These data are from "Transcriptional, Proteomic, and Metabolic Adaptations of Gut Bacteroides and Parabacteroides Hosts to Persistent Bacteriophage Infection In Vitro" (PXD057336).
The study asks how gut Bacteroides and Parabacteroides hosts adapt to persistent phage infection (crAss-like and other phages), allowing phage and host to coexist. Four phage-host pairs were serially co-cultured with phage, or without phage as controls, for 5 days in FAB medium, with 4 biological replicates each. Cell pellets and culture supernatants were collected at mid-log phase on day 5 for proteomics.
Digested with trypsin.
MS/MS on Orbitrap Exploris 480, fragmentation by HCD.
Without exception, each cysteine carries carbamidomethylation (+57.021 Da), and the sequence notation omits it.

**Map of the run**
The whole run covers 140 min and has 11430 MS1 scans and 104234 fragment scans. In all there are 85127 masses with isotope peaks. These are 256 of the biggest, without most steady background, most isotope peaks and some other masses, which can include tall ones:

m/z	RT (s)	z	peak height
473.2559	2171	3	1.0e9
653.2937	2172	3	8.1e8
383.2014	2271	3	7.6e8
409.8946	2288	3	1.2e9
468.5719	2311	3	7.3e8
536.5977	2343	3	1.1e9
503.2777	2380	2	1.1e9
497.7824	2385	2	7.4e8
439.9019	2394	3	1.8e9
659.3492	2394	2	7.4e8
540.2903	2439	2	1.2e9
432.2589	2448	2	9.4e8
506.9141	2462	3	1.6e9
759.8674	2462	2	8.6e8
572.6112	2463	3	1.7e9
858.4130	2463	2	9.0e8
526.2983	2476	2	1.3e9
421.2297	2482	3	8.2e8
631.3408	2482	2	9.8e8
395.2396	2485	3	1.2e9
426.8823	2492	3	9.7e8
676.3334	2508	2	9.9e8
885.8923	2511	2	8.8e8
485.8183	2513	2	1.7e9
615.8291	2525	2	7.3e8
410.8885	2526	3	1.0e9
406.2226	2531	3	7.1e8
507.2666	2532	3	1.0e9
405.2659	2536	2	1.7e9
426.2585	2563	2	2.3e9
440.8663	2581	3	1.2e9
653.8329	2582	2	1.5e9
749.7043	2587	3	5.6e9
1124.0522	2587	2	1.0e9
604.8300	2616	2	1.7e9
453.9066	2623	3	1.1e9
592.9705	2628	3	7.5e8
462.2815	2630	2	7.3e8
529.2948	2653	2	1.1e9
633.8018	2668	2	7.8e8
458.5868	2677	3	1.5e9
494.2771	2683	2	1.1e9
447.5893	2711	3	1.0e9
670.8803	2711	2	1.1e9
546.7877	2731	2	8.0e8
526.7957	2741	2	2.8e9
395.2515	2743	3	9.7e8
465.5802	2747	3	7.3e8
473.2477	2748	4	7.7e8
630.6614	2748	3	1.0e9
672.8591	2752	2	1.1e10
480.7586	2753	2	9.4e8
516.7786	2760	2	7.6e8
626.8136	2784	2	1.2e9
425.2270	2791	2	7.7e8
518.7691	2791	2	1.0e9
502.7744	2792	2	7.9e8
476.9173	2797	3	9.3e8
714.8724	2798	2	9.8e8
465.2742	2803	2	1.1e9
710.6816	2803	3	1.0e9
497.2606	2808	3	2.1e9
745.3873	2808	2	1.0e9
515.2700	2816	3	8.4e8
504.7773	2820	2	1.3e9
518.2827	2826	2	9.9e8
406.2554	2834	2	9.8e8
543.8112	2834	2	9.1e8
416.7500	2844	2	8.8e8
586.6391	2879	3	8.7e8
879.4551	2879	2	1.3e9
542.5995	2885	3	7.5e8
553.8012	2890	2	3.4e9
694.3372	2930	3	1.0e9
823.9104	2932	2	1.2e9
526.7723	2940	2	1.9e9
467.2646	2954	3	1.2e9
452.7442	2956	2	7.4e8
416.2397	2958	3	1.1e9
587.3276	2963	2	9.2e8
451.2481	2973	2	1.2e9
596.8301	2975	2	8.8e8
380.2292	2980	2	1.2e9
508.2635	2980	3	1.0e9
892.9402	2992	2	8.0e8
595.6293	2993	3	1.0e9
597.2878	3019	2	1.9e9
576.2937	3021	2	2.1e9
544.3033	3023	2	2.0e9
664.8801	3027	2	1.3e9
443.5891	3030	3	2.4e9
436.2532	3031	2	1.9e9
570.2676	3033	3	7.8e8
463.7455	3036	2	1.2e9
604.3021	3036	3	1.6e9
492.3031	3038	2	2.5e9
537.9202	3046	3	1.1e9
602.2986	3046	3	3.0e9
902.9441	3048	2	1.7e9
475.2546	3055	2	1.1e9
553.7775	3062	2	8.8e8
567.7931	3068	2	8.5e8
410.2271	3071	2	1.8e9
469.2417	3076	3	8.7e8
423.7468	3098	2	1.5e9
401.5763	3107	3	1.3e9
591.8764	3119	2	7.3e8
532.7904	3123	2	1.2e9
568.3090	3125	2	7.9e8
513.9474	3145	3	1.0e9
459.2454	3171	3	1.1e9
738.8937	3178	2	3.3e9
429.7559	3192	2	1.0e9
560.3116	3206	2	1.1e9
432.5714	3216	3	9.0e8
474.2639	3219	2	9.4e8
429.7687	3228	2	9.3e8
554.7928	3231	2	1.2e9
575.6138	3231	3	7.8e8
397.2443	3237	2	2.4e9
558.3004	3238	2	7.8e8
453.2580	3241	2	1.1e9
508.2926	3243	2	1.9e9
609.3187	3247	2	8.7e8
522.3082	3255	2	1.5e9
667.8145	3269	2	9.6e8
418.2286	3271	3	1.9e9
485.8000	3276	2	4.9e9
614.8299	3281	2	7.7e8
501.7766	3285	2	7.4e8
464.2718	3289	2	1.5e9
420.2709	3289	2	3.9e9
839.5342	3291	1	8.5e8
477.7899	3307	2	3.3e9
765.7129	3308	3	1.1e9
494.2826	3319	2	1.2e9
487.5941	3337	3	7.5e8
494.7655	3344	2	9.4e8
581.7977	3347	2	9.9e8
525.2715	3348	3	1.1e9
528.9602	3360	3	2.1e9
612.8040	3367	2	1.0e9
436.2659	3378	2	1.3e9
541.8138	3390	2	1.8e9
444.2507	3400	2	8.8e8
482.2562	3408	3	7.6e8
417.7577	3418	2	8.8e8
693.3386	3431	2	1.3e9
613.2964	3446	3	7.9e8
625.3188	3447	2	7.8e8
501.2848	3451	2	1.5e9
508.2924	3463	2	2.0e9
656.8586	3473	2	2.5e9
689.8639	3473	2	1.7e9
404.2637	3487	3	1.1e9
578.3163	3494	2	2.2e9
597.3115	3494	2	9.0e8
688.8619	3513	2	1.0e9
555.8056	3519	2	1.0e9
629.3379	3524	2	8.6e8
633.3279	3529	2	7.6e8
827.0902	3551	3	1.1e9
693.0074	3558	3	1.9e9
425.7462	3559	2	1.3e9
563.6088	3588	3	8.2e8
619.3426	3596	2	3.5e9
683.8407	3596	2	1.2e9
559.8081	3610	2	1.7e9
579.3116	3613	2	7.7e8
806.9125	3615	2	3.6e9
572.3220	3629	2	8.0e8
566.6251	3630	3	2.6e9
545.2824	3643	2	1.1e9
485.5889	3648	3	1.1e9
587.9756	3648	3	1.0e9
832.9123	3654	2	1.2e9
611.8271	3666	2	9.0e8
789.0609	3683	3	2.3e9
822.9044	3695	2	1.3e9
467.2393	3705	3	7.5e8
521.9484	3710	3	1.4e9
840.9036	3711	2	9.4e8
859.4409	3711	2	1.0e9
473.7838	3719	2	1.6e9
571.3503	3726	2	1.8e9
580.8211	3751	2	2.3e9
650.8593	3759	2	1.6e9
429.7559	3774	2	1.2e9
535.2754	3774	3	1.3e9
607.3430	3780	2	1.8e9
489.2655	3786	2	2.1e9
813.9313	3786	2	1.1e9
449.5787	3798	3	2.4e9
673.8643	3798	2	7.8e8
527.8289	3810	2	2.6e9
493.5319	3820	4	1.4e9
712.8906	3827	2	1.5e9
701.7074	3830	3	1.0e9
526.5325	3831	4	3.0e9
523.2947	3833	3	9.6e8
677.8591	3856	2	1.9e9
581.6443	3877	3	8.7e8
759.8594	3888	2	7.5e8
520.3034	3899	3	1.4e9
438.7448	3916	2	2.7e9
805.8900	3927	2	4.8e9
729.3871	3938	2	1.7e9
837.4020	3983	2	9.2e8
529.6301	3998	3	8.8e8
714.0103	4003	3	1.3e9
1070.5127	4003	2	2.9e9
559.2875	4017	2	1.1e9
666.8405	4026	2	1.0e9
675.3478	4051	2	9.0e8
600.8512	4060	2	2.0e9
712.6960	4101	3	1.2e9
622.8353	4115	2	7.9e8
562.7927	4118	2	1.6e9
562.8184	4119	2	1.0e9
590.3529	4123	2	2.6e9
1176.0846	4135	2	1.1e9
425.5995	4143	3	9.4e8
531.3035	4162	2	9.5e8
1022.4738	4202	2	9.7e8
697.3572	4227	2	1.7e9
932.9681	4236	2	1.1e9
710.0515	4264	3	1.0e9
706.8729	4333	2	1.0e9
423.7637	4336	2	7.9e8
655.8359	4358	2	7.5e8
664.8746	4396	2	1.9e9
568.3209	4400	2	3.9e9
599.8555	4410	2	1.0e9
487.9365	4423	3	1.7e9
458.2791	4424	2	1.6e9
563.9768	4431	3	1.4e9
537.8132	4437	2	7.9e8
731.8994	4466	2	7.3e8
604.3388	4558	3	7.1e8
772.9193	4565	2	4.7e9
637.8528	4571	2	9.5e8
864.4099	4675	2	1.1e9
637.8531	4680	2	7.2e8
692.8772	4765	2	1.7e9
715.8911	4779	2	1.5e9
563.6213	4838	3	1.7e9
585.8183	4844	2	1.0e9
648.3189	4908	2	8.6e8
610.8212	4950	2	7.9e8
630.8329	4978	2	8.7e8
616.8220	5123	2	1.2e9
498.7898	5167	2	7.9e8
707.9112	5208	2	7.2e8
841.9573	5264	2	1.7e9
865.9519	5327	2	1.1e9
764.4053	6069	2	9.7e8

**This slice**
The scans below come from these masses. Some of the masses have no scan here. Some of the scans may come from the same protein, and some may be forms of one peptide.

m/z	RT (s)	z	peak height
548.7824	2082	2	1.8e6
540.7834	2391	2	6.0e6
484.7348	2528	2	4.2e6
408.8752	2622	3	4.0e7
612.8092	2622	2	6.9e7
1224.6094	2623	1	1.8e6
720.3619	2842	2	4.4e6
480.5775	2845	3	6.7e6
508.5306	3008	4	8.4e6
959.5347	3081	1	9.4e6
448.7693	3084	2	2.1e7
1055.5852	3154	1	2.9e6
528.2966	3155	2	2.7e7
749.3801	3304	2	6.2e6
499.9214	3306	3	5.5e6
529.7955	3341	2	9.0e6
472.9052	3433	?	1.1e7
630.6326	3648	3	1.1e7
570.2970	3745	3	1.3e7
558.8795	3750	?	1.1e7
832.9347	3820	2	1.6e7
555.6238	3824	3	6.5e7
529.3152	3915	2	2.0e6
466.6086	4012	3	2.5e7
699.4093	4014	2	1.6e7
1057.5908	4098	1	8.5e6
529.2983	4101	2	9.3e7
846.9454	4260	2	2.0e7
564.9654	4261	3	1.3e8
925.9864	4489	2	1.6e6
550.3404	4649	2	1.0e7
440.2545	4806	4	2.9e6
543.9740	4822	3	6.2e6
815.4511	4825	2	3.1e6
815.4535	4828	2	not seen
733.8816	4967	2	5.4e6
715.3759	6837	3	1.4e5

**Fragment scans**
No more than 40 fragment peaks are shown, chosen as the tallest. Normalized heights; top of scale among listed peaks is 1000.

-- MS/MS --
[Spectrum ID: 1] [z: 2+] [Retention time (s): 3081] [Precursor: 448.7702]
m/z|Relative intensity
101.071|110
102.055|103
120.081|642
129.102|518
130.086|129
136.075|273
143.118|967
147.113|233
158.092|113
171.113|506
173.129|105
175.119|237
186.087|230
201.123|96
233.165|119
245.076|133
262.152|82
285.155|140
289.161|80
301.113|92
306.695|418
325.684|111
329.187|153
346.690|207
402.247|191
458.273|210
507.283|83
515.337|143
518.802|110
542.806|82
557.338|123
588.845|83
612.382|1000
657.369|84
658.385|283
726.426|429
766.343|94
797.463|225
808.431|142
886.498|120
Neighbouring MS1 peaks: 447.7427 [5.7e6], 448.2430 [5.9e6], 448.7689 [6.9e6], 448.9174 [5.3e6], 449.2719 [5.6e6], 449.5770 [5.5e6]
Fragment ions:
- a2, 143.118
- y1-NH3, 158.092
- b2, 171.113
- y1, 175.119
- internal AN, 186.087
- b3, 285.155
- y2, 289.161
- y5^2, 306.695
- y3, 402.247
- y5, 612.382
- y6, 726.426
- y7, 797.463
Best hit: VANPLLNR
Confidence: 0.99

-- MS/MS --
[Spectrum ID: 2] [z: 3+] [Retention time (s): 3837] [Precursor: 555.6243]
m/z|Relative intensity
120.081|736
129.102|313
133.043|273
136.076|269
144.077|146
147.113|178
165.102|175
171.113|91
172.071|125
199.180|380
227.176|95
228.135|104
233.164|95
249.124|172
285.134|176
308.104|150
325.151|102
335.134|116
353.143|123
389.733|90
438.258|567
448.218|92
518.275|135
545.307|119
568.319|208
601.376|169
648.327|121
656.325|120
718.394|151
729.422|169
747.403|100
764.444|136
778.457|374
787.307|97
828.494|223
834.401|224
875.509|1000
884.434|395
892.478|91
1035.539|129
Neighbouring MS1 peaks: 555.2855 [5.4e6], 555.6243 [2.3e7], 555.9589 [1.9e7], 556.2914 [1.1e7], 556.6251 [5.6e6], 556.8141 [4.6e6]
Fragment ions:
- immonium F, 120.081
- y1-H2O, 129.102
- immonium C(cam), 133.043
- a2, 144.077
- y1, 147.113
- internal IG, 171.113
- b2, 172.071
- internal VQ, 228.135
- internal FC, 308.104
- b4-NH3, 353.143
- y7^2, 389.733
- y8^2, 438.258
- y9^2, 518.275
- y5, 568.319
- y13^2, 747.403
- y7, 778.457
- y8, 875.509
- y9, 1035.539
Best hit: NGPTLFCPPIGHVQK
Confidence: 0.90

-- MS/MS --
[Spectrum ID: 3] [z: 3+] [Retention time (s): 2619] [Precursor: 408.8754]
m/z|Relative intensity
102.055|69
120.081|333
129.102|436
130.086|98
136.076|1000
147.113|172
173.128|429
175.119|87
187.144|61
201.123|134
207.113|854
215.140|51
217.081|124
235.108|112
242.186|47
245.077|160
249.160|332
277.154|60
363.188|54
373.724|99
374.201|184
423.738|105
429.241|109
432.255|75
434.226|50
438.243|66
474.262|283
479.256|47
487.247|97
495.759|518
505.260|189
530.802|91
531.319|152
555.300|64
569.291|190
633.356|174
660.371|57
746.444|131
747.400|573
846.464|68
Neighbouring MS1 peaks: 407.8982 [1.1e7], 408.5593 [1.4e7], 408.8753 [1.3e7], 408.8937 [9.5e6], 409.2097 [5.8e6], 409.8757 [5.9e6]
Fragment ions:
- immonium E, 102.055
- immonium F, 120.081
- y1-H2O, 129.102
- y1-NH3, 130.086
- y1, 147.113
- a2, 207.113
- internal SE, 217.081
- b2, 235.108
- internal LK, 242.186
- internal DE, 245.077
- y3, 363.188
- y7^2, 373.724
- y8-H2O^2, 429.241
- y4, 434.226
- y8^2, 438.243
- y5-H2O, 487.247
- y9^2, 495.759
- y5, 505.260
- y10^2, 569.291
- y6, 633.356
- y7, 746.444
Best hit: SFDELKAASEK
Confidence: 0.99
Apparently also in the isolation window: YLTVSEVKER/3 at m/z 408.56, with y1 175.119, b2 277.154, y3 432.255, y5 660.371, y6 747.400, y7 846.464

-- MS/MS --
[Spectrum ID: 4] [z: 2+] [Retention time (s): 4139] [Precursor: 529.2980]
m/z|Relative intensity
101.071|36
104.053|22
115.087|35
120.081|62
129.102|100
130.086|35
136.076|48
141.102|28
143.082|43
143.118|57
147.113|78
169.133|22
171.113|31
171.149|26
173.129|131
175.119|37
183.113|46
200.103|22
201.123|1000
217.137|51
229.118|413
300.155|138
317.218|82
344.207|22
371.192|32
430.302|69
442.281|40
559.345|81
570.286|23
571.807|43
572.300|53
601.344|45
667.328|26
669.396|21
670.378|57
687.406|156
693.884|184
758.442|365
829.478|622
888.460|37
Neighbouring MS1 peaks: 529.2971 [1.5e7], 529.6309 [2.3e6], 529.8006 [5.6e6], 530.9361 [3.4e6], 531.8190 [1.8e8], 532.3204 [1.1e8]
Fragment ions:
- immonium Q, 101.071
- internal AA-CO, 115.087
- y1-H2O, 129.102
- y1-NH3, 130.086
- internal AA, 143.082
- internal LG-CO, 143.118
- y1, 147.113
- internal LG, 171.113
- internal AQ, 200.103
- a2, 201.123
- b2, 229.118
- b3, 300.155
- y3, 317.218
- y6^2, 344.207
- b4, 371.192
- y4, 430.302
- y5, 559.345
- y6-H2O, 669.396
- y6-NH3, 670.378
- y6, 687.406
- y7, 758.442
- y8, 829.478
Best hit: DLAAQELGLK
Confidence: 0.99

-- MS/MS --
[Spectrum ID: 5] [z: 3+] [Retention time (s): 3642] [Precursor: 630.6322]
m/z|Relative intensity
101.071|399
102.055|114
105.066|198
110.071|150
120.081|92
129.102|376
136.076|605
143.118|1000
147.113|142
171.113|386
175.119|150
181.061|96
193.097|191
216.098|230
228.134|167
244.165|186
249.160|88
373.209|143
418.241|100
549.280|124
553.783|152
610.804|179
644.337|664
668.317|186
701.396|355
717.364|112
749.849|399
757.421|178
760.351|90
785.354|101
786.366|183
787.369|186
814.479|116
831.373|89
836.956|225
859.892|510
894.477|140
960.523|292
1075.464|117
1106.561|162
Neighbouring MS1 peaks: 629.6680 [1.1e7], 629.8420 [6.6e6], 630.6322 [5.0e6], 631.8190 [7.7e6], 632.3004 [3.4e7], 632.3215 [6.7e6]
Fragment ions:
- immonium E, 102.055
- immonium H, 110.071
- immonium Y, 136.076
- a2, 143.118
- b2, 171.113
- y1, 175.119
- b3, 228.134
- y4, 418.241
- y10^2, 553.783
- y11^2, 610.804
- y6, 644.337
- y12^2, 668.317
- y13^2, 749.849
- y7, 757.421
- y14^2, 831.373
- y15^2, 859.892
- y8, 894.477
- y10, 1106.561
Best hit: GLGYYDNPDHLPEGVSR as its M+1 isotope
Confidence: 0.99

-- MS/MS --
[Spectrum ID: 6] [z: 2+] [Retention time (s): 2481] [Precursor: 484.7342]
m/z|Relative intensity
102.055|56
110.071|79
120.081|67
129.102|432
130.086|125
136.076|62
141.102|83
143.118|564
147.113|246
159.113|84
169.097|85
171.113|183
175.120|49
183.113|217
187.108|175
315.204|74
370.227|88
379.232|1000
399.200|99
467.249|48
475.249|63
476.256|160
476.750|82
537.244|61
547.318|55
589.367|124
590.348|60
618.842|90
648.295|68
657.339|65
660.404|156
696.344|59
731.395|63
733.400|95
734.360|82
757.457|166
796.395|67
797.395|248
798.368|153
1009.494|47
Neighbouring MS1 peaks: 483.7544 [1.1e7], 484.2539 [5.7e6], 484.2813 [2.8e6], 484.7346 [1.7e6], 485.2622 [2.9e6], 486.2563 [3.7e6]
Fragment ions:
- immonium F, 120.081
- a2, 143.118
- b2, 171.113
- y1, 175.120
- y4, 537.244
- y6-CH4SO, 734.360
- y6, 798.368
Best hit: AVNFTM(ox)NR
Confidence: 0.90

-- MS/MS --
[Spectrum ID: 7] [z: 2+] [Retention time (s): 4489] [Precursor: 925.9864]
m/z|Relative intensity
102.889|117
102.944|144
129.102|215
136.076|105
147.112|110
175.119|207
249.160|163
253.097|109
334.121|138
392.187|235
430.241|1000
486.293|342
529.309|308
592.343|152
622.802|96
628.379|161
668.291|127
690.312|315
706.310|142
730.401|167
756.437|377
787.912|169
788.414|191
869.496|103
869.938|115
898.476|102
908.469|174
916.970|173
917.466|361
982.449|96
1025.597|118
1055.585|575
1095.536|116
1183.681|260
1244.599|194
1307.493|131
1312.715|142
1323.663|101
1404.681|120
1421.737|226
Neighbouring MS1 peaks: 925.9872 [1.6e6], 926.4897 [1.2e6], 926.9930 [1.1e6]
Fragment ions:
- immonium Y, 136.076
- y1, 175.119
- a2, 249.160
- y4, 430.241
- y5, 529.309
- y11^2, 592.343
- y6, 628.379
- b5, 668.291
- y13^2, 730.401
- y7, 756.437
- y14^2, 787.912
- y14^2 isotope, 788.414
- precursor-NH3^2, 917.466
- b8, 982.449
- y10, 1055.585
- b9, 1095.536
- y11, 1183.681
- y12, 1312.715
- b12, 1421.737
Best hit: LYDFEKEGIQVVPSAR
Confidence: 0.99

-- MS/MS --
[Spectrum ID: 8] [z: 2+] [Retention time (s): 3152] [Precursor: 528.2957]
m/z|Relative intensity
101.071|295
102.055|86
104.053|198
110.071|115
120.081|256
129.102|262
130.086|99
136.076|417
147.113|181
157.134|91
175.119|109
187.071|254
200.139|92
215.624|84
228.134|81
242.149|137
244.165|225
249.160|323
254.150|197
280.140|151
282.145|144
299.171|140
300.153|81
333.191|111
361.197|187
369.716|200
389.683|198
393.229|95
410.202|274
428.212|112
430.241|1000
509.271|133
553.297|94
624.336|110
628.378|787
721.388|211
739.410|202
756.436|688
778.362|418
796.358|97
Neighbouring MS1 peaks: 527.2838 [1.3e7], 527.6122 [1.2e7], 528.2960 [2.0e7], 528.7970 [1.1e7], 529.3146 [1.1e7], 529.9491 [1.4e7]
Relative to scan 7, the neutral mass is about 795.38 Da lighter. Shared peaks include that scan's y1, y4, y6 and y7. Shifted by that mass: scan 7's b8 to 187.071 (b2 here), b9 to 300.153 (b3 here).
Fragment ions:
- immonium Q, 101.071
- a1, 102.055
- y1, 175.119
- b2, 187.071
- internal QV-CO, 200.139
- internal QV, 228.134
- internal IQ, 242.149
- b3-H2O, 282.145
- internal GIQ, 299.171
- b3, 300.153
- y3, 333.191
- y7-H2O^2, 369.716
- b4-H2O, 410.202
- b4, 428.212
- y4, 430.241
- b5-H2O, 509.271
- y6, 628.378
- y7-NH3, 739.410
- y7, 756.436
Best hit: EGIQVVPSAR
Confidence: 0.99

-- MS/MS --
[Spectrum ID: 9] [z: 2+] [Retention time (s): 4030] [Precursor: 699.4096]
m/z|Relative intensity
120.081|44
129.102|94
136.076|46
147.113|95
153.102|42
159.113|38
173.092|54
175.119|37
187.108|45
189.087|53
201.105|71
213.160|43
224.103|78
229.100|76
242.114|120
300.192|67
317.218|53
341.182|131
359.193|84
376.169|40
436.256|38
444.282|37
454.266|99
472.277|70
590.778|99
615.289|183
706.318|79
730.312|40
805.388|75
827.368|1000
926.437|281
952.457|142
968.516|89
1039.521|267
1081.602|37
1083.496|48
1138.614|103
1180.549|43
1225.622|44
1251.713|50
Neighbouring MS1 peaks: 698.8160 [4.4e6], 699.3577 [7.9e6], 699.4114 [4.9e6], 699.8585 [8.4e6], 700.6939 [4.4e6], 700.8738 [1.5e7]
Fragment ions:
- y1-H2O, 129.102
- y1, 147.113
- y3-NH3, 300.192
- y3, 317.218
- b9, 968.516
- b10, 1081.602
- b11, 1138.614
- b12, 1251.713
Best hit: AIRDLAAQELGLK
Confidence: 0.90
Apparently also in the isolation window: ATSVLVPDGYGYR/2 at m/z 699.36, with b2 173.092, y1 175.119, b4 359.193, b5 472.277, y5 615.289, y6 730.312, y7 827.368, y8 926.437, y9 1039.521, y11 1225.622

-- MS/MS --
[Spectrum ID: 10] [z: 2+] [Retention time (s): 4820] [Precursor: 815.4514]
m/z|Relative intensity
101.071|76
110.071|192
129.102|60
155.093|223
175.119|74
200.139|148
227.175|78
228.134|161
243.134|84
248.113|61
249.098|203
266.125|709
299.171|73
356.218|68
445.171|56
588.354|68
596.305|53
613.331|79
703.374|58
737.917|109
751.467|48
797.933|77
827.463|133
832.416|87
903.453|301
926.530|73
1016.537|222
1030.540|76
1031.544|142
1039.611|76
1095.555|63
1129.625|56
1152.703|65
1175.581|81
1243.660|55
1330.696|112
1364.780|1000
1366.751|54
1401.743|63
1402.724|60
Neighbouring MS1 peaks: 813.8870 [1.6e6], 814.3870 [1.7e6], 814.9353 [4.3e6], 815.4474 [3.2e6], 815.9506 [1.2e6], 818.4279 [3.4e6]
Fragment ions:
- immonium Q, 101.071
- immonium H, 110.071
- y1, 175.119
- internal II, 227.175
- internal EI, 243.134
- b2-H2O, 248.113
- b2-NH3, 249.098
- b2, 266.125
- y13-H2O^2, 737.917
- y7, 827.463
- y8, 926.530
- y9, 1039.611
- y10, 1152.703
- y12, 1364.780
Best hit: HQPDIIVPEIEAIR
Confidence: 0.90
Apparently also in the isolation window: NLASNLIAEDGSVGIR/2 at m/z 814.94, with b2 228.134, b3 299.171, b6 613.331, y7 703.374, y8 832.416, y9 903.453, y10 1016.537, y11 1129.625, y12 1243.660, y13 1330.696, y14 1401.743

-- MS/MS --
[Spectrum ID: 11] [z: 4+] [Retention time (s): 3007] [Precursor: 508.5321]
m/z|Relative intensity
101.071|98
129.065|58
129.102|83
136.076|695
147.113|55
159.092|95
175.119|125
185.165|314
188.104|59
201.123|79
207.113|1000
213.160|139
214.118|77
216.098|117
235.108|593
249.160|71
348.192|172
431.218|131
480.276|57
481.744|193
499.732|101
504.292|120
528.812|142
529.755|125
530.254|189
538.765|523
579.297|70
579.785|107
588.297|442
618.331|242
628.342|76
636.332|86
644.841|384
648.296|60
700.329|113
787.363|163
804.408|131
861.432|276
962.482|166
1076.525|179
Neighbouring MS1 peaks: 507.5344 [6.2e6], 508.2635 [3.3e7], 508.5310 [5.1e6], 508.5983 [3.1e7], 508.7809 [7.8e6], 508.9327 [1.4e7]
Fragment ions: no assignments
Best hit: unknown
Some peaks fit a peptide that may have been co-isolated: AYLVNTGWNGSGKR/3 at m/z 508.26, with y1 175.119, b2 235.108, b3 348.192, y5 504.292, y6 618.331, y7 804.408, y8 861.432, y9 962.482, y10 1076.525

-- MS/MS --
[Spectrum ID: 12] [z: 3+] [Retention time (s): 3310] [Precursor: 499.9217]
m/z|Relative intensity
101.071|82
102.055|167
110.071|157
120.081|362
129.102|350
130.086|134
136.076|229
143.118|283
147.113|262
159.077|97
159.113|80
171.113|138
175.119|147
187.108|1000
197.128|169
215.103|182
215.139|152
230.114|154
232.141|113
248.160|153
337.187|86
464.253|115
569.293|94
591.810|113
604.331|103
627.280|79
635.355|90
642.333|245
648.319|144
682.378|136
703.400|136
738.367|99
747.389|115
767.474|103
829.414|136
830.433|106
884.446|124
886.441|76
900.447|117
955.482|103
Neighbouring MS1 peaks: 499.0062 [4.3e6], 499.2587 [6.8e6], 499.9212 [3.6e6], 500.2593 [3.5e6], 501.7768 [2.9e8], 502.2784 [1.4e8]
Fragment ions:
- immonium E, 102.055
- immonium H, 110.071
- y1-H2O, 129.102
- y1-NH3, 130.086
- internal AV-CO, 143.118
- y1, 147.113
- internal TG, 159.077
- internal AV, 171.113
- a2, 187.108
- b2, 215.103
- internal TGA, 230.114
- y2, 248.160
- y12^2, 591.810
- y13^2, 642.333
- y6, 648.319
- y7, 747.389
- y8, 884.446
- y9, 955.482
Best hit: DVTGAVAHVGDEVTK
Confidence: 0.99

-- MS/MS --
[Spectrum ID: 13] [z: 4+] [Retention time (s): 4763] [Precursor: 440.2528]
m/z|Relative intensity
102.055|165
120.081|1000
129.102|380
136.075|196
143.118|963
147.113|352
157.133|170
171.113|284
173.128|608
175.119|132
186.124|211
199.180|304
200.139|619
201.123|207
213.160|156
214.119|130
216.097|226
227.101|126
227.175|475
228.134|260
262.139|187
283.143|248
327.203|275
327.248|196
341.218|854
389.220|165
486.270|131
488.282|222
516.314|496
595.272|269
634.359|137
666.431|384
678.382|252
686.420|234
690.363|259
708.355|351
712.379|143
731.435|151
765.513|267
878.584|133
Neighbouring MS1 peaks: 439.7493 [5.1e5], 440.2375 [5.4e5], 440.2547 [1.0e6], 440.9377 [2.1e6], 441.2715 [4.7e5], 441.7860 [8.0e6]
Fragment ions:
- immonium E, 102.055
- y1, 175.119
- y4, 488.282
- y11^2, 634.359
Best hit: KHQPDIIVPEIEAIR
Confidence: 0.60
Competing matches: ILFAENPGIVIQISDK as its M+1 isotope (0.05)
Another sequence also explains some of the peaks.

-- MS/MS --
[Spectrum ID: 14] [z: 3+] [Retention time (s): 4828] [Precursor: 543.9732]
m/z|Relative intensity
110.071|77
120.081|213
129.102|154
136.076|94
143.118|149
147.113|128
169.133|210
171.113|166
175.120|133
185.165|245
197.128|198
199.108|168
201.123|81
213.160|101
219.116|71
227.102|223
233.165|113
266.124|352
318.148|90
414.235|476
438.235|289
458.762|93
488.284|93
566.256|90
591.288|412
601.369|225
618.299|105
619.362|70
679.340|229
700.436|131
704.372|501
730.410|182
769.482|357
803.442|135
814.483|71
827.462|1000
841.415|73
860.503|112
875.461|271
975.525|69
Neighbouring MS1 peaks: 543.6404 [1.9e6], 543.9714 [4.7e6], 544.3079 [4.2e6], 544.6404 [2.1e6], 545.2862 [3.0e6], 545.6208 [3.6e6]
Same neutral mass as scan 10, at another charge and at about the same time. Shared peaks include scan 10's b2, y1 and y7.
Fragment ions:
- immonium H, 110.071
- internal VP-CO, 169.133
- y1, 175.120
- internal IV-CO, 185.165
- internal VP, 197.128
- internal PE-CO, 199.108
- internal IV, 213.160
- internal PE, 227.102
- b2, 266.124
- y7^2, 414.235
- y4, 488.284
- b5, 591.288
- y5, 601.369
- b6, 704.372
- y6, 730.410
- b7, 803.442
- y7, 827.462
Best hit: HQPDIIVPEIEAIR
Confidence: 0.90

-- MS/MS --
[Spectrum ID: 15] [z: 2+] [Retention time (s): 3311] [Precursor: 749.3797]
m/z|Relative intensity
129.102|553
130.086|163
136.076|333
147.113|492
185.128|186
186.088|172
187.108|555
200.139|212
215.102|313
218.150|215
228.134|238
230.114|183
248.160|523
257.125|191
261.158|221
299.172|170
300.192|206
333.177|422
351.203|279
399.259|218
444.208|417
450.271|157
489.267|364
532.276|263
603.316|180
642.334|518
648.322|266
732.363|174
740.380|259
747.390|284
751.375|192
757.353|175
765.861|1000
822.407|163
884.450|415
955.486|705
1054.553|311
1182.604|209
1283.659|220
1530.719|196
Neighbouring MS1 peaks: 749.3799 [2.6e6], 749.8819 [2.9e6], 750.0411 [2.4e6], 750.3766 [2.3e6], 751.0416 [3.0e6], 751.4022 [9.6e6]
Same neutral mass as scan 12, at another charge and at about the same time. Shared peaks include scan 12's b2, y1, y2, y6, y7, y8, y9 and y13^2.
Fragment ions:
- y1-H2O, 129.102
- y1-NH3, 130.086
- y1, 147.113
- a2, 187.108
- b2, 215.102
- internal GAV, 228.134
- internal TGA, 230.114
- y2, 248.160
- internal GAVA, 299.172
- b5, 444.208
- y13^2, 642.334
- y6, 648.322
- precursor-H2O^2, 740.380
- y7, 747.390
- b8, 751.375
- y8, 884.450
- y9, 955.486
- y10, 1054.553
- y12, 1182.604
- y13, 1283.659
Best hit: DVTGAVAHVGDEVTK
Confidence: 0.99

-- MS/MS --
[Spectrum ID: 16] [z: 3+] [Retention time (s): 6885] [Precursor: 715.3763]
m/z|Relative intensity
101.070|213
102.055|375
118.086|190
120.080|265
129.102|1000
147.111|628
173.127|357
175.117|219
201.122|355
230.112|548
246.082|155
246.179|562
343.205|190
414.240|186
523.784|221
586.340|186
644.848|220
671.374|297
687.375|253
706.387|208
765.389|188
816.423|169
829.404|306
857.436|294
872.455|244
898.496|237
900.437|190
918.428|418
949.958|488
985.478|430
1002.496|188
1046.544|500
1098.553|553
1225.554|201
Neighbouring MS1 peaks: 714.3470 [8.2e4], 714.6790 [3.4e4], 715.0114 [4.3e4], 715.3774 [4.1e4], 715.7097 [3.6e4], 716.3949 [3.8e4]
Fragment ions: no assignments
Best hit: no confident match

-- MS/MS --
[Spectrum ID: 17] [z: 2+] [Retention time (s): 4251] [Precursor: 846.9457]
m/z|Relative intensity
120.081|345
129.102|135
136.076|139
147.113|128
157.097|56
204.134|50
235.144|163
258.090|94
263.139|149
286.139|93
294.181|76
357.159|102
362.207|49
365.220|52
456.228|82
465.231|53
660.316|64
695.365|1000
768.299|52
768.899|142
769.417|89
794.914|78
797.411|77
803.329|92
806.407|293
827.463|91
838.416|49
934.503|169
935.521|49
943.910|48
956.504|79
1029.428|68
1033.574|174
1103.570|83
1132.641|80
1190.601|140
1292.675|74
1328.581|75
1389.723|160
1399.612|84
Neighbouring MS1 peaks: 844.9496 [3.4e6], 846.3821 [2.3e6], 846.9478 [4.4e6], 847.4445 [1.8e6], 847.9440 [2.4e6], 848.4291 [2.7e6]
Fragment ions:
- immonium F, 120.081
- a2, 129.102
- y1, 147.113
- b2, 157.097
- y2, 204.134
- internal PC, 258.090
- internal PCV, 357.159
- internal PCVV, 456.228
- y5, 465.231
- b6, 660.316
- y13^2, 695.365
- y14^2, 768.899
- y15^2, 797.411
- y8, 806.407
- y9, 934.503
- y10, 1033.574
- y11, 1132.641
- y12, 1292.675
- y13, 1389.723
Best hit: VGFPCVVKPLMSSSGK
Confidence: 0.99

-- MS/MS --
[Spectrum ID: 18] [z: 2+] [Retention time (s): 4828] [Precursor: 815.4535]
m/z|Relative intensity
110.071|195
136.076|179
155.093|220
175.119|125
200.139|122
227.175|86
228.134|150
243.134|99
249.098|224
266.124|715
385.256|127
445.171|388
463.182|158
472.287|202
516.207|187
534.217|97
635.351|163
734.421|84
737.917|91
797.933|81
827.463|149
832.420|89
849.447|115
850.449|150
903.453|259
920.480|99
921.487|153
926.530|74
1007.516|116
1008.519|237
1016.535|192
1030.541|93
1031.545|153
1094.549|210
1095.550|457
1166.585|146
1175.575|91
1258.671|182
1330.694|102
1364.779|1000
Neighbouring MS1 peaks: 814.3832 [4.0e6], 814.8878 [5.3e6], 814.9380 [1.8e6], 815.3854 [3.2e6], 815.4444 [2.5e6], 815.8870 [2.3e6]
The same precursor as scan 10 and at about the same time. Recurring here: scan 10's b2, y1, y7, y8 and y12.
Fragment ions:
- immonium H, 110.071
- y1, 175.119
- b2-NH3, 249.098
- b2, 266.124
- y13-H2O^2, 737.917
- y7, 827.463
- y8, 926.530
- y12, 1364.779
Best hit: HQPDIIVPEIEAIR
Confidence: 0.90
Apparently also in the isolation window: NLASNLIAEDGSVGIR/2 at m/z 814.93, with b2 228.134, y8 832.420, y9 903.453, y10 1016.535, y13 1330.694

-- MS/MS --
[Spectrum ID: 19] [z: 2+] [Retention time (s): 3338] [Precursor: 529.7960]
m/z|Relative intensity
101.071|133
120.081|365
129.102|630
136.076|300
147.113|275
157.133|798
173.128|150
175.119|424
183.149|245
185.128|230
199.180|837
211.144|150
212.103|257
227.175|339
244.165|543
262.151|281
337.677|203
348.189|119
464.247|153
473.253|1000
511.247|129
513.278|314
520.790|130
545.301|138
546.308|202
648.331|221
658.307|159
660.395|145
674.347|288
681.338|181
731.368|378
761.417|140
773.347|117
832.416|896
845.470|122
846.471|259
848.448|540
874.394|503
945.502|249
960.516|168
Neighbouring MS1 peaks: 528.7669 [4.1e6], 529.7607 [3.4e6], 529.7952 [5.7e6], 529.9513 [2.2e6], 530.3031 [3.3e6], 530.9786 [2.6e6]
Fragment ions:
- y1, 175.119
- a2, 199.180
- b2, 227.175
- y2, 262.151
- y6^2, 337.677
- y9-H2O^2, 464.247
- y9^2, 473.253
- precursor-H2O^2, 520.790
- y6, 674.347
- y7, 731.368
- y8, 832.416
- y9, 945.502
Best hit: LLTGPSLDSR
Confidence: 0.99

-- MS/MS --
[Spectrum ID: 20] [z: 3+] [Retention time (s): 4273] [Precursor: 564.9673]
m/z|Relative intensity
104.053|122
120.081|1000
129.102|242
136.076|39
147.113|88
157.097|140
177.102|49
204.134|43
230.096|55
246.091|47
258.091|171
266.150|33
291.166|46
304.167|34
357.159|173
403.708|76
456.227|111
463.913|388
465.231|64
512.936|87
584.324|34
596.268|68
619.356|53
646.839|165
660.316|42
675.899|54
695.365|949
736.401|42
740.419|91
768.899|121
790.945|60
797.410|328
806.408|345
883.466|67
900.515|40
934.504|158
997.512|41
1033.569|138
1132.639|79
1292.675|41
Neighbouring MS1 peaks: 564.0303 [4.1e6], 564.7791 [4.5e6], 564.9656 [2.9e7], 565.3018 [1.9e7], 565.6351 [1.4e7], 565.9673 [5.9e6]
Same neutral mass as scan 17, in a different charge state and at about the same time. The peaks in common include that scan's y8, y9, y10, y11, y12, y13^2, y14^2 and y15^2.
Fragment ions:
- immonium M, 104.053
- immonium F, 120.081
- a2, 129.102
- y1, 147.113
- b2, 157.097
- y2, 204.134
- internal PC-CO, 230.096
- internal PC, 258.091
- y3, 291.166
- b3, 304.167
- internal PCV, 357.159
- y8^2, 403.708
- internal PCVV, 456.227
- y13^3, 463.913
- y5, 465.231
- y14^3, 512.936
- internal PCVVK, 584.324
- y6, 596.268
- y12^2, 646.839
- b6, 660.316
- y13^2, 695.365
- y14^2, 768.899
- y15^2, 797.410
- y8, 806.408
- y9, 934.504
- y10, 1033.569
- y11, 1132.639
- y12, 1292.675
Best hit: VGFPCVVKPLMSSSGK
Confidence: 0.99

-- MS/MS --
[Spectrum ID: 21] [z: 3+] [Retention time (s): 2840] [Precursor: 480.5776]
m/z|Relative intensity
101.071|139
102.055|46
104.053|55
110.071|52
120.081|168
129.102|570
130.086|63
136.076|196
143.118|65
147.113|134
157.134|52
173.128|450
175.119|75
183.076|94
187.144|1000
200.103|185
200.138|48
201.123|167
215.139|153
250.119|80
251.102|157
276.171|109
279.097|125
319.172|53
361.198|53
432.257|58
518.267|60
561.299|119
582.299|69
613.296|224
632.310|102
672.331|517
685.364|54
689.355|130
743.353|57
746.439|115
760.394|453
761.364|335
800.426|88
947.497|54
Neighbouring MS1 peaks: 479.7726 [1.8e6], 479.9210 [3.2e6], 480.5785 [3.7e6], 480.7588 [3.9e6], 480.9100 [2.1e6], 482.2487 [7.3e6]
Fragment ions:
- immonium Q, 101.071
- immonium F, 120.081
- y1-H2O, 129.102
- y1-NH3, 130.086
- immonium Y, 136.076
- y1, 147.113
- a2, 187.144
- b2, 215.139
- y10^2, 613.296
- y6, 672.331
- y7, 800.426
- y8, 947.497
Best hit: TIDYFKPGDQQK
Confidence: 0.99

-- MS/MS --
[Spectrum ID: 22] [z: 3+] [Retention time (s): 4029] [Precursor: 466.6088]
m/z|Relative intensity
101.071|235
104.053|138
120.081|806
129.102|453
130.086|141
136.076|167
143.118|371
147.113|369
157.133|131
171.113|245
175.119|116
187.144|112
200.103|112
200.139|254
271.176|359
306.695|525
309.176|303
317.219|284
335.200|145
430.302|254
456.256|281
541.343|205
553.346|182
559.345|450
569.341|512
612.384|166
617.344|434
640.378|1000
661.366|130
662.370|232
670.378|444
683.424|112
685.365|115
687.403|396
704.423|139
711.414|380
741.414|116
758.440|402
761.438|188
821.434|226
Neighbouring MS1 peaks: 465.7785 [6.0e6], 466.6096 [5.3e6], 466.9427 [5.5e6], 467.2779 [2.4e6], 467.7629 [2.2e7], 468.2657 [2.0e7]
Relative to scan 4, the neutral mass is about 340.22 Da heavier. The peaks in common include that scan's y1, y3, y4, y5, y6 and y7. Shifted by that mass: scan 4's b2 to 569.341 (b5 here), b3 to 640.378 (b6 here), b4 to 711.414 (b7 here).
Fragment ions:
- immonium Q, 101.071
- y1-H2O, 129.102
- y1-NH3, 130.086
- internal LG-CO, 143.118
- y1, 147.113
- a2, 157.133
- internal LG, 171.113
- internal AQ, 200.103
- y3, 317.219
- y6-H2O^2, 335.200
- y4, 430.302
- b4, 456.256
- a5, 541.343
- y5, 559.345
- b5, 569.341
- a6, 612.384
- b6, 640.378
- y6-NH3, 670.378
- a7, 683.424
- y6, 687.403
- b7, 711.414
- y7-NH3, 741.414
- y7, 758.440
Best hit: AIRDLAAQELGLK
Confidence: 0.99

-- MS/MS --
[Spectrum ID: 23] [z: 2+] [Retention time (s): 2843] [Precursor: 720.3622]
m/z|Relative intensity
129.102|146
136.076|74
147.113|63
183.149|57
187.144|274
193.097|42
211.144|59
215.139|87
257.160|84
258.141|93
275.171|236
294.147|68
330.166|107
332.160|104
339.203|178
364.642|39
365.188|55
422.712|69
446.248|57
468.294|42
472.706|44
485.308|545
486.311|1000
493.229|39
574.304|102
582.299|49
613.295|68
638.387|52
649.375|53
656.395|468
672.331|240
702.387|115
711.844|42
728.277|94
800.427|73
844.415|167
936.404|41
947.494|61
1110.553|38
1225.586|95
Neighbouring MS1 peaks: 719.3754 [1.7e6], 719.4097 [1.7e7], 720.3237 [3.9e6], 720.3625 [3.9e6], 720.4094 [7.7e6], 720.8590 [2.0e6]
The same neutral mass as scan 21, in a different charge state and at about the same time. Shared peaks include that scan's b2, y1, y6, y7, y8 and y10^2.
Fragment ions:
- y1-H2O, 129.102
- immonium Y, 136.076
- y1, 147.113
- a2, 187.144
- b2, 215.139
- y2-H2O, 257.160
- y2, 275.171
- b3, 330.166
- b4, 493.229
- y10^2, 613.295
- y6, 672.331
- precursor-NH3^2, 711.844
- y7, 800.427
- y8, 947.494
- y9, 1110.553
- y10, 1225.586
Best hit: TIDYFKPGDQQK
Confidence: 0.99

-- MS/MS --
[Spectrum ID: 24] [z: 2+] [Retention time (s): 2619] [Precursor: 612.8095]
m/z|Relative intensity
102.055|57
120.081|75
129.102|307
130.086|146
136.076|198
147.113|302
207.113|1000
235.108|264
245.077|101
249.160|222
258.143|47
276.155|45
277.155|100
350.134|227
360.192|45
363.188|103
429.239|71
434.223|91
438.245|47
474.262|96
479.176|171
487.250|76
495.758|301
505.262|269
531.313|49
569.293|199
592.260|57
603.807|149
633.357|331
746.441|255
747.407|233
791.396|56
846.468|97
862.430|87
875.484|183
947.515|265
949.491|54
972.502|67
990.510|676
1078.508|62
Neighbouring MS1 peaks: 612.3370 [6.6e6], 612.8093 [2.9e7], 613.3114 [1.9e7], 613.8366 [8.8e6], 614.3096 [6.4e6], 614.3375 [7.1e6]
Same neutral mass as scan 3, in a different charge state and at about the same time. Recurring here: scan 3's y3, y4, y5, y6, y7, y8^2, y9^2 and y10^2.
Fragment ions:
- immonium E, 102.055
- immonium F, 120.081
- y1-H2O, 129.102
- y1-NH3, 130.086
- y1, 147.113
- a2, 207.113
- b2, 235.108
- internal DE, 245.077
- y2-H2O, 258.143
- y2, 276.155
- b3, 350.134
- y3, 363.188
- y8-H2O^2, 429.239
- y4, 434.223
- y8^2, 438.245
- b4, 479.176
- y5-H2O, 487.250
- y9^2, 495.758
- y5, 505.262
- y10^2, 569.293
- b5, 592.260
- precursor-H2O^2, 603.807
- y6, 633.357
- y7, 746.441
- b7, 791.396
- b8, 862.430
- y8, 875.484
- y9-H2O, 972.502
- y9, 990.510
- b10, 1078.508
Best hit: SFDELKAASEK
Confidence: 0.99

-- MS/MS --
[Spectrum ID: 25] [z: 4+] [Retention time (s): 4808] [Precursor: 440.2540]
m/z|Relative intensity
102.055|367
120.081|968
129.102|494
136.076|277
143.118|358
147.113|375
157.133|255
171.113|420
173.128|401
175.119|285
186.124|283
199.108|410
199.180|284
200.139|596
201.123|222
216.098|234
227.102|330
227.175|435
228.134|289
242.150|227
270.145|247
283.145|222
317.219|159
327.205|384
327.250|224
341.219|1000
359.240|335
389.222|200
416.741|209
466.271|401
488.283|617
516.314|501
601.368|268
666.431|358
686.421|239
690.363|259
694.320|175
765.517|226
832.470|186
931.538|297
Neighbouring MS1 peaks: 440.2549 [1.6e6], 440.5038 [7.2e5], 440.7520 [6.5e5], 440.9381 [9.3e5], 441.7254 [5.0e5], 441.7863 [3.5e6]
Against scan 14, this peptide measures about 128.09 Da heavier. The peaks in common include scan 14's y1, y4 and y5. Shifted by that mass: that scan's b6 to 832.470 (b7 here), b7 to 931.538 (b8 here).
Fragment ions:
- immonium E, 102.055
- y1, 175.119
- y3, 359.240
- b7^2, 416.741
- b8^2, 466.271
- y4, 488.283
- y5, 601.368
- b7, 832.470
- b8, 931.538
Best hit: KHQPDIIVPEIEAIR
Confidence: 0.90

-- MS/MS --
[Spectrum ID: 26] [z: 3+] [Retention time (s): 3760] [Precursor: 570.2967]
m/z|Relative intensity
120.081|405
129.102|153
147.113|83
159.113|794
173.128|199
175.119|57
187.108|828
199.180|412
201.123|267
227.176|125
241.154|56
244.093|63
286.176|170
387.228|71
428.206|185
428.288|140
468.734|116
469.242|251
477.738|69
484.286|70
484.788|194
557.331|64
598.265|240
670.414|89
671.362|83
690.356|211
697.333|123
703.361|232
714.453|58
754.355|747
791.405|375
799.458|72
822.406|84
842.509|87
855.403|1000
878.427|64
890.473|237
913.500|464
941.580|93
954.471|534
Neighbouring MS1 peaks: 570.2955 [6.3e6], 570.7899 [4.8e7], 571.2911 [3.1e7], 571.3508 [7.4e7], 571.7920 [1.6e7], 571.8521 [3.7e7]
Relative to scan 20, this peptide measures about 15.99 Da heavier. The peaks in common include that scan's y1. Moved by the same mass, divided by the ion's charge: that scan's y8 to 822.406, y13^2 to 703.361, y13^3 to 469.242.
Fragment ions:
- immonium F, 120.081
- a2, 129.102
- y1, 147.113
- y2-NH3, 187.108
- y13^3, 469.242
- y13-CH4SO^2, 671.362
- y13^2, 703.361
- y8, 822.406
Best hit: VGFPCVVKPLM(ox)SSSGK
Confidence: 0.60
Apparently also in the isolation window: SVVTGVEM(ox)FR/2 at m/z 570.79, with y1 175.119, b3 286.176, y4 598.265, y5 697.333, y6 754.355, y7 855.403, y8 954.471

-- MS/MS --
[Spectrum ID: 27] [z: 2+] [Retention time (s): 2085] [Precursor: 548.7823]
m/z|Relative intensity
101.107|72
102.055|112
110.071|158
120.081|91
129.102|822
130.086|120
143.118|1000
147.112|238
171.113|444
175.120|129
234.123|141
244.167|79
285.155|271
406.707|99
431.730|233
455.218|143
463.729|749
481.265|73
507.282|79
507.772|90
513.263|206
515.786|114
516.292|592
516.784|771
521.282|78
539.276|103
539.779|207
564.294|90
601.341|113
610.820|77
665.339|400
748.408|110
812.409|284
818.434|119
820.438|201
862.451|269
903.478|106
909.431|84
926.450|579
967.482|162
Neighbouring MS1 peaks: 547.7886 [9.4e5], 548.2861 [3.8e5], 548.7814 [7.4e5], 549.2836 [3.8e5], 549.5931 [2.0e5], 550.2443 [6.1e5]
Relative to scan 6, the neutral mass is about 128.10 Da heavier. The peaks in common include scan 6's b2. Moved by the same mass: that scan's y4 to 665.339 (y5 here), y6 to 926.450 (y7 here).
Fragment ions:
- immonium K, 101.107
- immonium F, 120.081
- y1-H2O, 129.102
- y1-NH3, 130.086
- a2, 143.118
- y1, 147.112
- b2, 171.113
- b3, 285.155
- y6^2, 406.707
- y7-CH4SO^2, 431.730
- y7-NH3^2, 455.218
- y7^2, 463.729
- y8-CH4SO^2, 481.265
- y8^2, 513.263
- precursor-CH4SO^2, 516.784
- precursor-H2O^2, 539.779
- y4, 564.294
- y5-CH4SO, 601.341
- y5, 665.339
- y6-CH4SO, 748.408
- y6, 812.409
- y7-CH4SO, 862.451
- y7-NH3, 909.431
- y7, 926.450
Best hit: AVNFTM(ox)NRK
Confidence: 0.99

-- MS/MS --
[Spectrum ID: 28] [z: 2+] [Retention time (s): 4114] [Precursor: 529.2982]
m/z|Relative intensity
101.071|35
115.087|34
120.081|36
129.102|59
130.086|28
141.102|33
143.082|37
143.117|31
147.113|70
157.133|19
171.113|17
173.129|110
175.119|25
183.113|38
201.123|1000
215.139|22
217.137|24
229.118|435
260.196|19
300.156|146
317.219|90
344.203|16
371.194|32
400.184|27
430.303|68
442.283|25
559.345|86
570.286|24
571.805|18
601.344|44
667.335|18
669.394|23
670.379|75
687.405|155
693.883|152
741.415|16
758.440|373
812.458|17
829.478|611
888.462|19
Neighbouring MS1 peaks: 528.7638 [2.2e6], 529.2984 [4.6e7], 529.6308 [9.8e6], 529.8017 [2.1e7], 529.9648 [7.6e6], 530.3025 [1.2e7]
The same precursor as scan 4 and at about the same time. Recurring here: that scan's y1, y3, y4, y5, y6, y6^2, y7 and y8.
Fragment ions:
- immonium Q, 101.071
- internal AA-CO, 115.087
- y1-H2O, 129.102
- y1-NH3, 130.086
- internal AA, 143.082
- internal LG-CO, 143.117
- y1, 147.113
- internal LG, 171.113
- a2, 201.123
- b2, 229.118
- y2, 260.196
- b3, 300.156
- y3, 317.219
- y6^2, 344.203
- b4, 371.194
- internal AAQE, 400.184
- y4, 430.303
- y5, 559.345
- y6-H2O, 669.394
- y6-NH3, 670.379
- y6, 687.405
- y7-NH3, 741.415
- y7, 758.440
- y8-NH3, 812.458
- y8, 829.478
Best hit: DLAAQELGLK
Confidence: 0.99

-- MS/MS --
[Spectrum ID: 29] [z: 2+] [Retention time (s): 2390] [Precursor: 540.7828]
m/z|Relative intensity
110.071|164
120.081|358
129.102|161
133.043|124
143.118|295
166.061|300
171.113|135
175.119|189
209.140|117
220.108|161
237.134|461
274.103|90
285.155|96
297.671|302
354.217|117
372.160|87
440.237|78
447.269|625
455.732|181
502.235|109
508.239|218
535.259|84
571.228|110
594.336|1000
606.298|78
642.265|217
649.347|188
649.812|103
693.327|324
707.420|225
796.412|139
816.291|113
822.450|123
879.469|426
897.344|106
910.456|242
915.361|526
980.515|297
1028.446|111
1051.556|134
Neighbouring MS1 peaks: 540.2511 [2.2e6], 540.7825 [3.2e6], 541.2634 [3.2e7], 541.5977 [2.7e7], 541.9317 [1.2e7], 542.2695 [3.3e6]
Relative to scan 27, this peptide measures about 16.00 Da lighter. Recurring here: scan 27's b2 and b3. Shifted by that mass, divided by the ion's charge: scan 27's y5 to 649.347, y6 to 796.412, y7 to 910.456, y7^2 to 455.732.
Fragment ions:
- immonium F, 120.081
- y1-H2O, 129.102
- a2, 143.118
- b2, 171.113
- b3, 285.155
- y7^2, 455.732
- y5, 649.347
- y6, 796.412
- y7, 910.456
Best hit: AVNFTMNRK
Confidence: 0.90
Apparently also in the isolation window: VHSSCATGDIFGSKR/3 at m/z 541.26, with y1 175.119, b2 237.134, y4 447.269, b5 571.228, y5 594.336, b6 642.265, y6 707.420, y7 822.450, y8 879.469, b9 915.361, y9 980.515, b10 1028.446, y10 1051.556

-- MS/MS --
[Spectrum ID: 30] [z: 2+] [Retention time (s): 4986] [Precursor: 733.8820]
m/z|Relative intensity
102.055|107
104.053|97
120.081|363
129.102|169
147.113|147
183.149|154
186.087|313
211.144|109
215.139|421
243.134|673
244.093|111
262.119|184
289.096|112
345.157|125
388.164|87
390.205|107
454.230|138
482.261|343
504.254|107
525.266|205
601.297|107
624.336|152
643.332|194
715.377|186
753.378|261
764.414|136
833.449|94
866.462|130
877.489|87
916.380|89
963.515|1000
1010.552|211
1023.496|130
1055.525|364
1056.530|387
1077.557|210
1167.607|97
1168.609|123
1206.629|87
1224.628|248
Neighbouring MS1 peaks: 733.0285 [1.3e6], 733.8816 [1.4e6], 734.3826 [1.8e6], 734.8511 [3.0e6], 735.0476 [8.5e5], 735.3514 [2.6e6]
Fragment ions:
- immonium E, 102.055
- immonium F, 120.081
- y1-H2O, 129.102
- y1, 147.113
- internal PI-CO, 183.149
- internal PI, 211.144
- a2, 215.139
- b2, 243.134
- internal FN, 262.119
- b3, 390.205
- internal NPIE, 454.230
- y8^2, 482.261
- y4, 525.266
- b5, 601.297
- y5, 624.336
- y6, 753.378
- y7, 866.462
- y8, 963.515
- y9, 1077.557
- y10, 1224.628
Best hit: LEFNPIEVTNYK
Confidence: 0.99
Apparently also in the isolation window: CQVLDGGGEILPSEVPHFSR/3 at m/z 733.03, with b2 289.096, b3 388.164, y5 643.332, b9 916.380, y9 1055.525, y10 1168.609

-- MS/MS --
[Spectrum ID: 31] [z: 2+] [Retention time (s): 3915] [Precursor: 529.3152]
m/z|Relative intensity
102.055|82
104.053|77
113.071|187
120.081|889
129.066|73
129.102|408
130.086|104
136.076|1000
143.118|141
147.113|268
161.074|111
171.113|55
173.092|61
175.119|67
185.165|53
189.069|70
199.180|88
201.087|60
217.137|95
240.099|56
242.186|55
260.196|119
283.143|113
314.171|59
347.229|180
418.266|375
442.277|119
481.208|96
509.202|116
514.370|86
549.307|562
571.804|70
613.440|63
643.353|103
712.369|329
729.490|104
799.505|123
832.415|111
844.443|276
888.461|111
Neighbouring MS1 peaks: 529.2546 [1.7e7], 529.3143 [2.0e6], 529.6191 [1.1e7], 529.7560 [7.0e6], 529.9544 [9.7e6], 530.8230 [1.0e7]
Fragment ions:
- a1, 102.055
- y1-H2O, 129.102
- y1-NH3, 130.086
- y1, 147.113
- a2, 173.092
- b2, 201.087
- b3-H2O, 240.099
- y2-H2O, 242.186
- y2, 260.196
- y7, 729.490
Best hit: EAGAGSIVLLK
Confidence: 0.90

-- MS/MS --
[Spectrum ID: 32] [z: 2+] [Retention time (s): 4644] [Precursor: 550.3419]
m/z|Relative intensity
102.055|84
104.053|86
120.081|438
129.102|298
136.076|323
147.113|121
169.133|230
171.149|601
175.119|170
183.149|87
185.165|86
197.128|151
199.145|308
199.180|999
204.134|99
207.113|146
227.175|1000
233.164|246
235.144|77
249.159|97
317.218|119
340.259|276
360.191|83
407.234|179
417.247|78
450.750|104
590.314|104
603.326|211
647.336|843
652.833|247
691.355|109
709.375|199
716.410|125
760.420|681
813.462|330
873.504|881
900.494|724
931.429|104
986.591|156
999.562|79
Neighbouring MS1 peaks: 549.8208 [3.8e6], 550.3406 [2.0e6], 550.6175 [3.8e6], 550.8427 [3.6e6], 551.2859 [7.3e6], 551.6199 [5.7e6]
Fragment ions:
- immonium E, 102.055
- y1-H2O, 129.102
- y1, 147.113
- a2, 199.180
- y2, 204.134
- b2, 227.175
- y3, 317.218
- b3, 340.259
- y6, 590.314
- y7, 647.336
- y8, 760.420
- y9, 873.504
- y10, 986.591
Best hit: ILLLGSGELGK
Confidence: 0.99
Apparently also in the isolation window: VVSPLWLER/2 at m/z 549.82, with y1 175.119, b2 199.145, y3 417.247, y4 603.326, y5 716.410, y6 813.462, y7 900.494, y8 999.562

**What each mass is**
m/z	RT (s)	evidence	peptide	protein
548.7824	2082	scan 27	AVNFTM(ox)NRK	purT
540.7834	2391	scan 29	AVNFTMNRK	purT
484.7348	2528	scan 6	AVNFTM(ox)NR	purT
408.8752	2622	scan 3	SFDELKAASEK	purT
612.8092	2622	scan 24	SFDELKAASEK	purT
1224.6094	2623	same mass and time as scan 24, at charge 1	SFDELKAASEK	purT
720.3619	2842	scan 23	TIDYFKPGDQQK	TonB dependent receptor (A0A6N2WXY9)
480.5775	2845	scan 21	TIDYFKPGDQQK	TonB dependent receptor (A0A6N2WXY9)
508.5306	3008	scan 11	unknown	-
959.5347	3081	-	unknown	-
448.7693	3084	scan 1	VANPLLNR	TonB dependent receptor (A0A6N2WXY9)
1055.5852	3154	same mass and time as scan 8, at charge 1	EGIQVVPSAR	purT
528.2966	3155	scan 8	EGIQVVPSAR	purT
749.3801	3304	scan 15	DVTGAVAHVGDEVTK	TonB dependent receptor (A0A6N2WXY9)
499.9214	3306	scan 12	DVTGAVAHVGDEVTK	TonB dependent receptor (A0A6N2WXY9)
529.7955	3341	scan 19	LLTGPSLDSR	beta-glucosidase (A0A6N2SQE4)
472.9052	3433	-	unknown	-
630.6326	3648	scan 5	GLGYYDNPDHLPEGVSR as its M+1 isotope	TonB dependent receptor (A0A6N2WXY9)
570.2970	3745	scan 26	VGFPCVVKPLM(ox)SSSGK (uncertain)	purT, if the peptide is right
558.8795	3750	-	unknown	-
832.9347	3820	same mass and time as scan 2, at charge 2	NGPTLFCPPIGHVQK	purT
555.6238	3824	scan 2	NGPTLFCPPIGHVQK	purT
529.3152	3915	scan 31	EAGAGSIVLLK	beta-glucosidase (A0A6N2SQE4)
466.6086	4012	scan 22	AIRDLAAQELGLK	purT
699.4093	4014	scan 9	AIRDLAAQELGLK	purT
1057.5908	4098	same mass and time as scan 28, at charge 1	DLAAQELGLK	purT
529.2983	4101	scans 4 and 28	DLAAQELGLK	purT
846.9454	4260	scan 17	VGFPCVVKPLMSSSGK	purT
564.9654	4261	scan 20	VGFPCVVKPLMSSSGK	purT
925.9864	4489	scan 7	LYDFEKEGIQVVPSAR	purT
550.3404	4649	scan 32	ILLLGSGELGK	purT
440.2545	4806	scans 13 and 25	KHQPDIIVPEIEAIR	purT
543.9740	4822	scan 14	HQPDIIVPEIEAIR	purT
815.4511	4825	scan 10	HQPDIIVPEIEAIR	purT
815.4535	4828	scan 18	HQPDIIVPEIEAIR	purT
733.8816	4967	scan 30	LEFNPIEVTNYK	TonB dependent receptor (A0A6N2WXY9)
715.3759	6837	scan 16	unknown	-

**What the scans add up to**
- Scans 1, 5, 12, 15, 21, 23 and 30: 5 peptides of TonB dependent receptor (BILFYP9_03938, A0A6N2WXY9, Bacteroides intestinalis). These scans cover residues 128-142, 281-309, 331-342 and 459-466 of its 1040 residues.
- Scans 2, 3, 4, 6, 7, 8, 9, 10, 14, 17, 18, 20, 22, 24, 25, 27, 28, 29 and 32: 12 peptides of Formate-dependent phosphoribosylglycinamide formyltransferase (purT, A0AAQ0LQ91, Bacteroides intestinalis). These scans cover residues 4-14, 62-76, 80-117, 126-152 and 202-216 of its 388 residues. Scans 13 and 26 may belong here too.
- Scans 19 and 31: 2 peptides of beta-glucosidase (bglX_2, A0A6N2SQE4, Bacteroides intestinalis). These scans cover residues 56-65 and 385-395 of its 737 residues.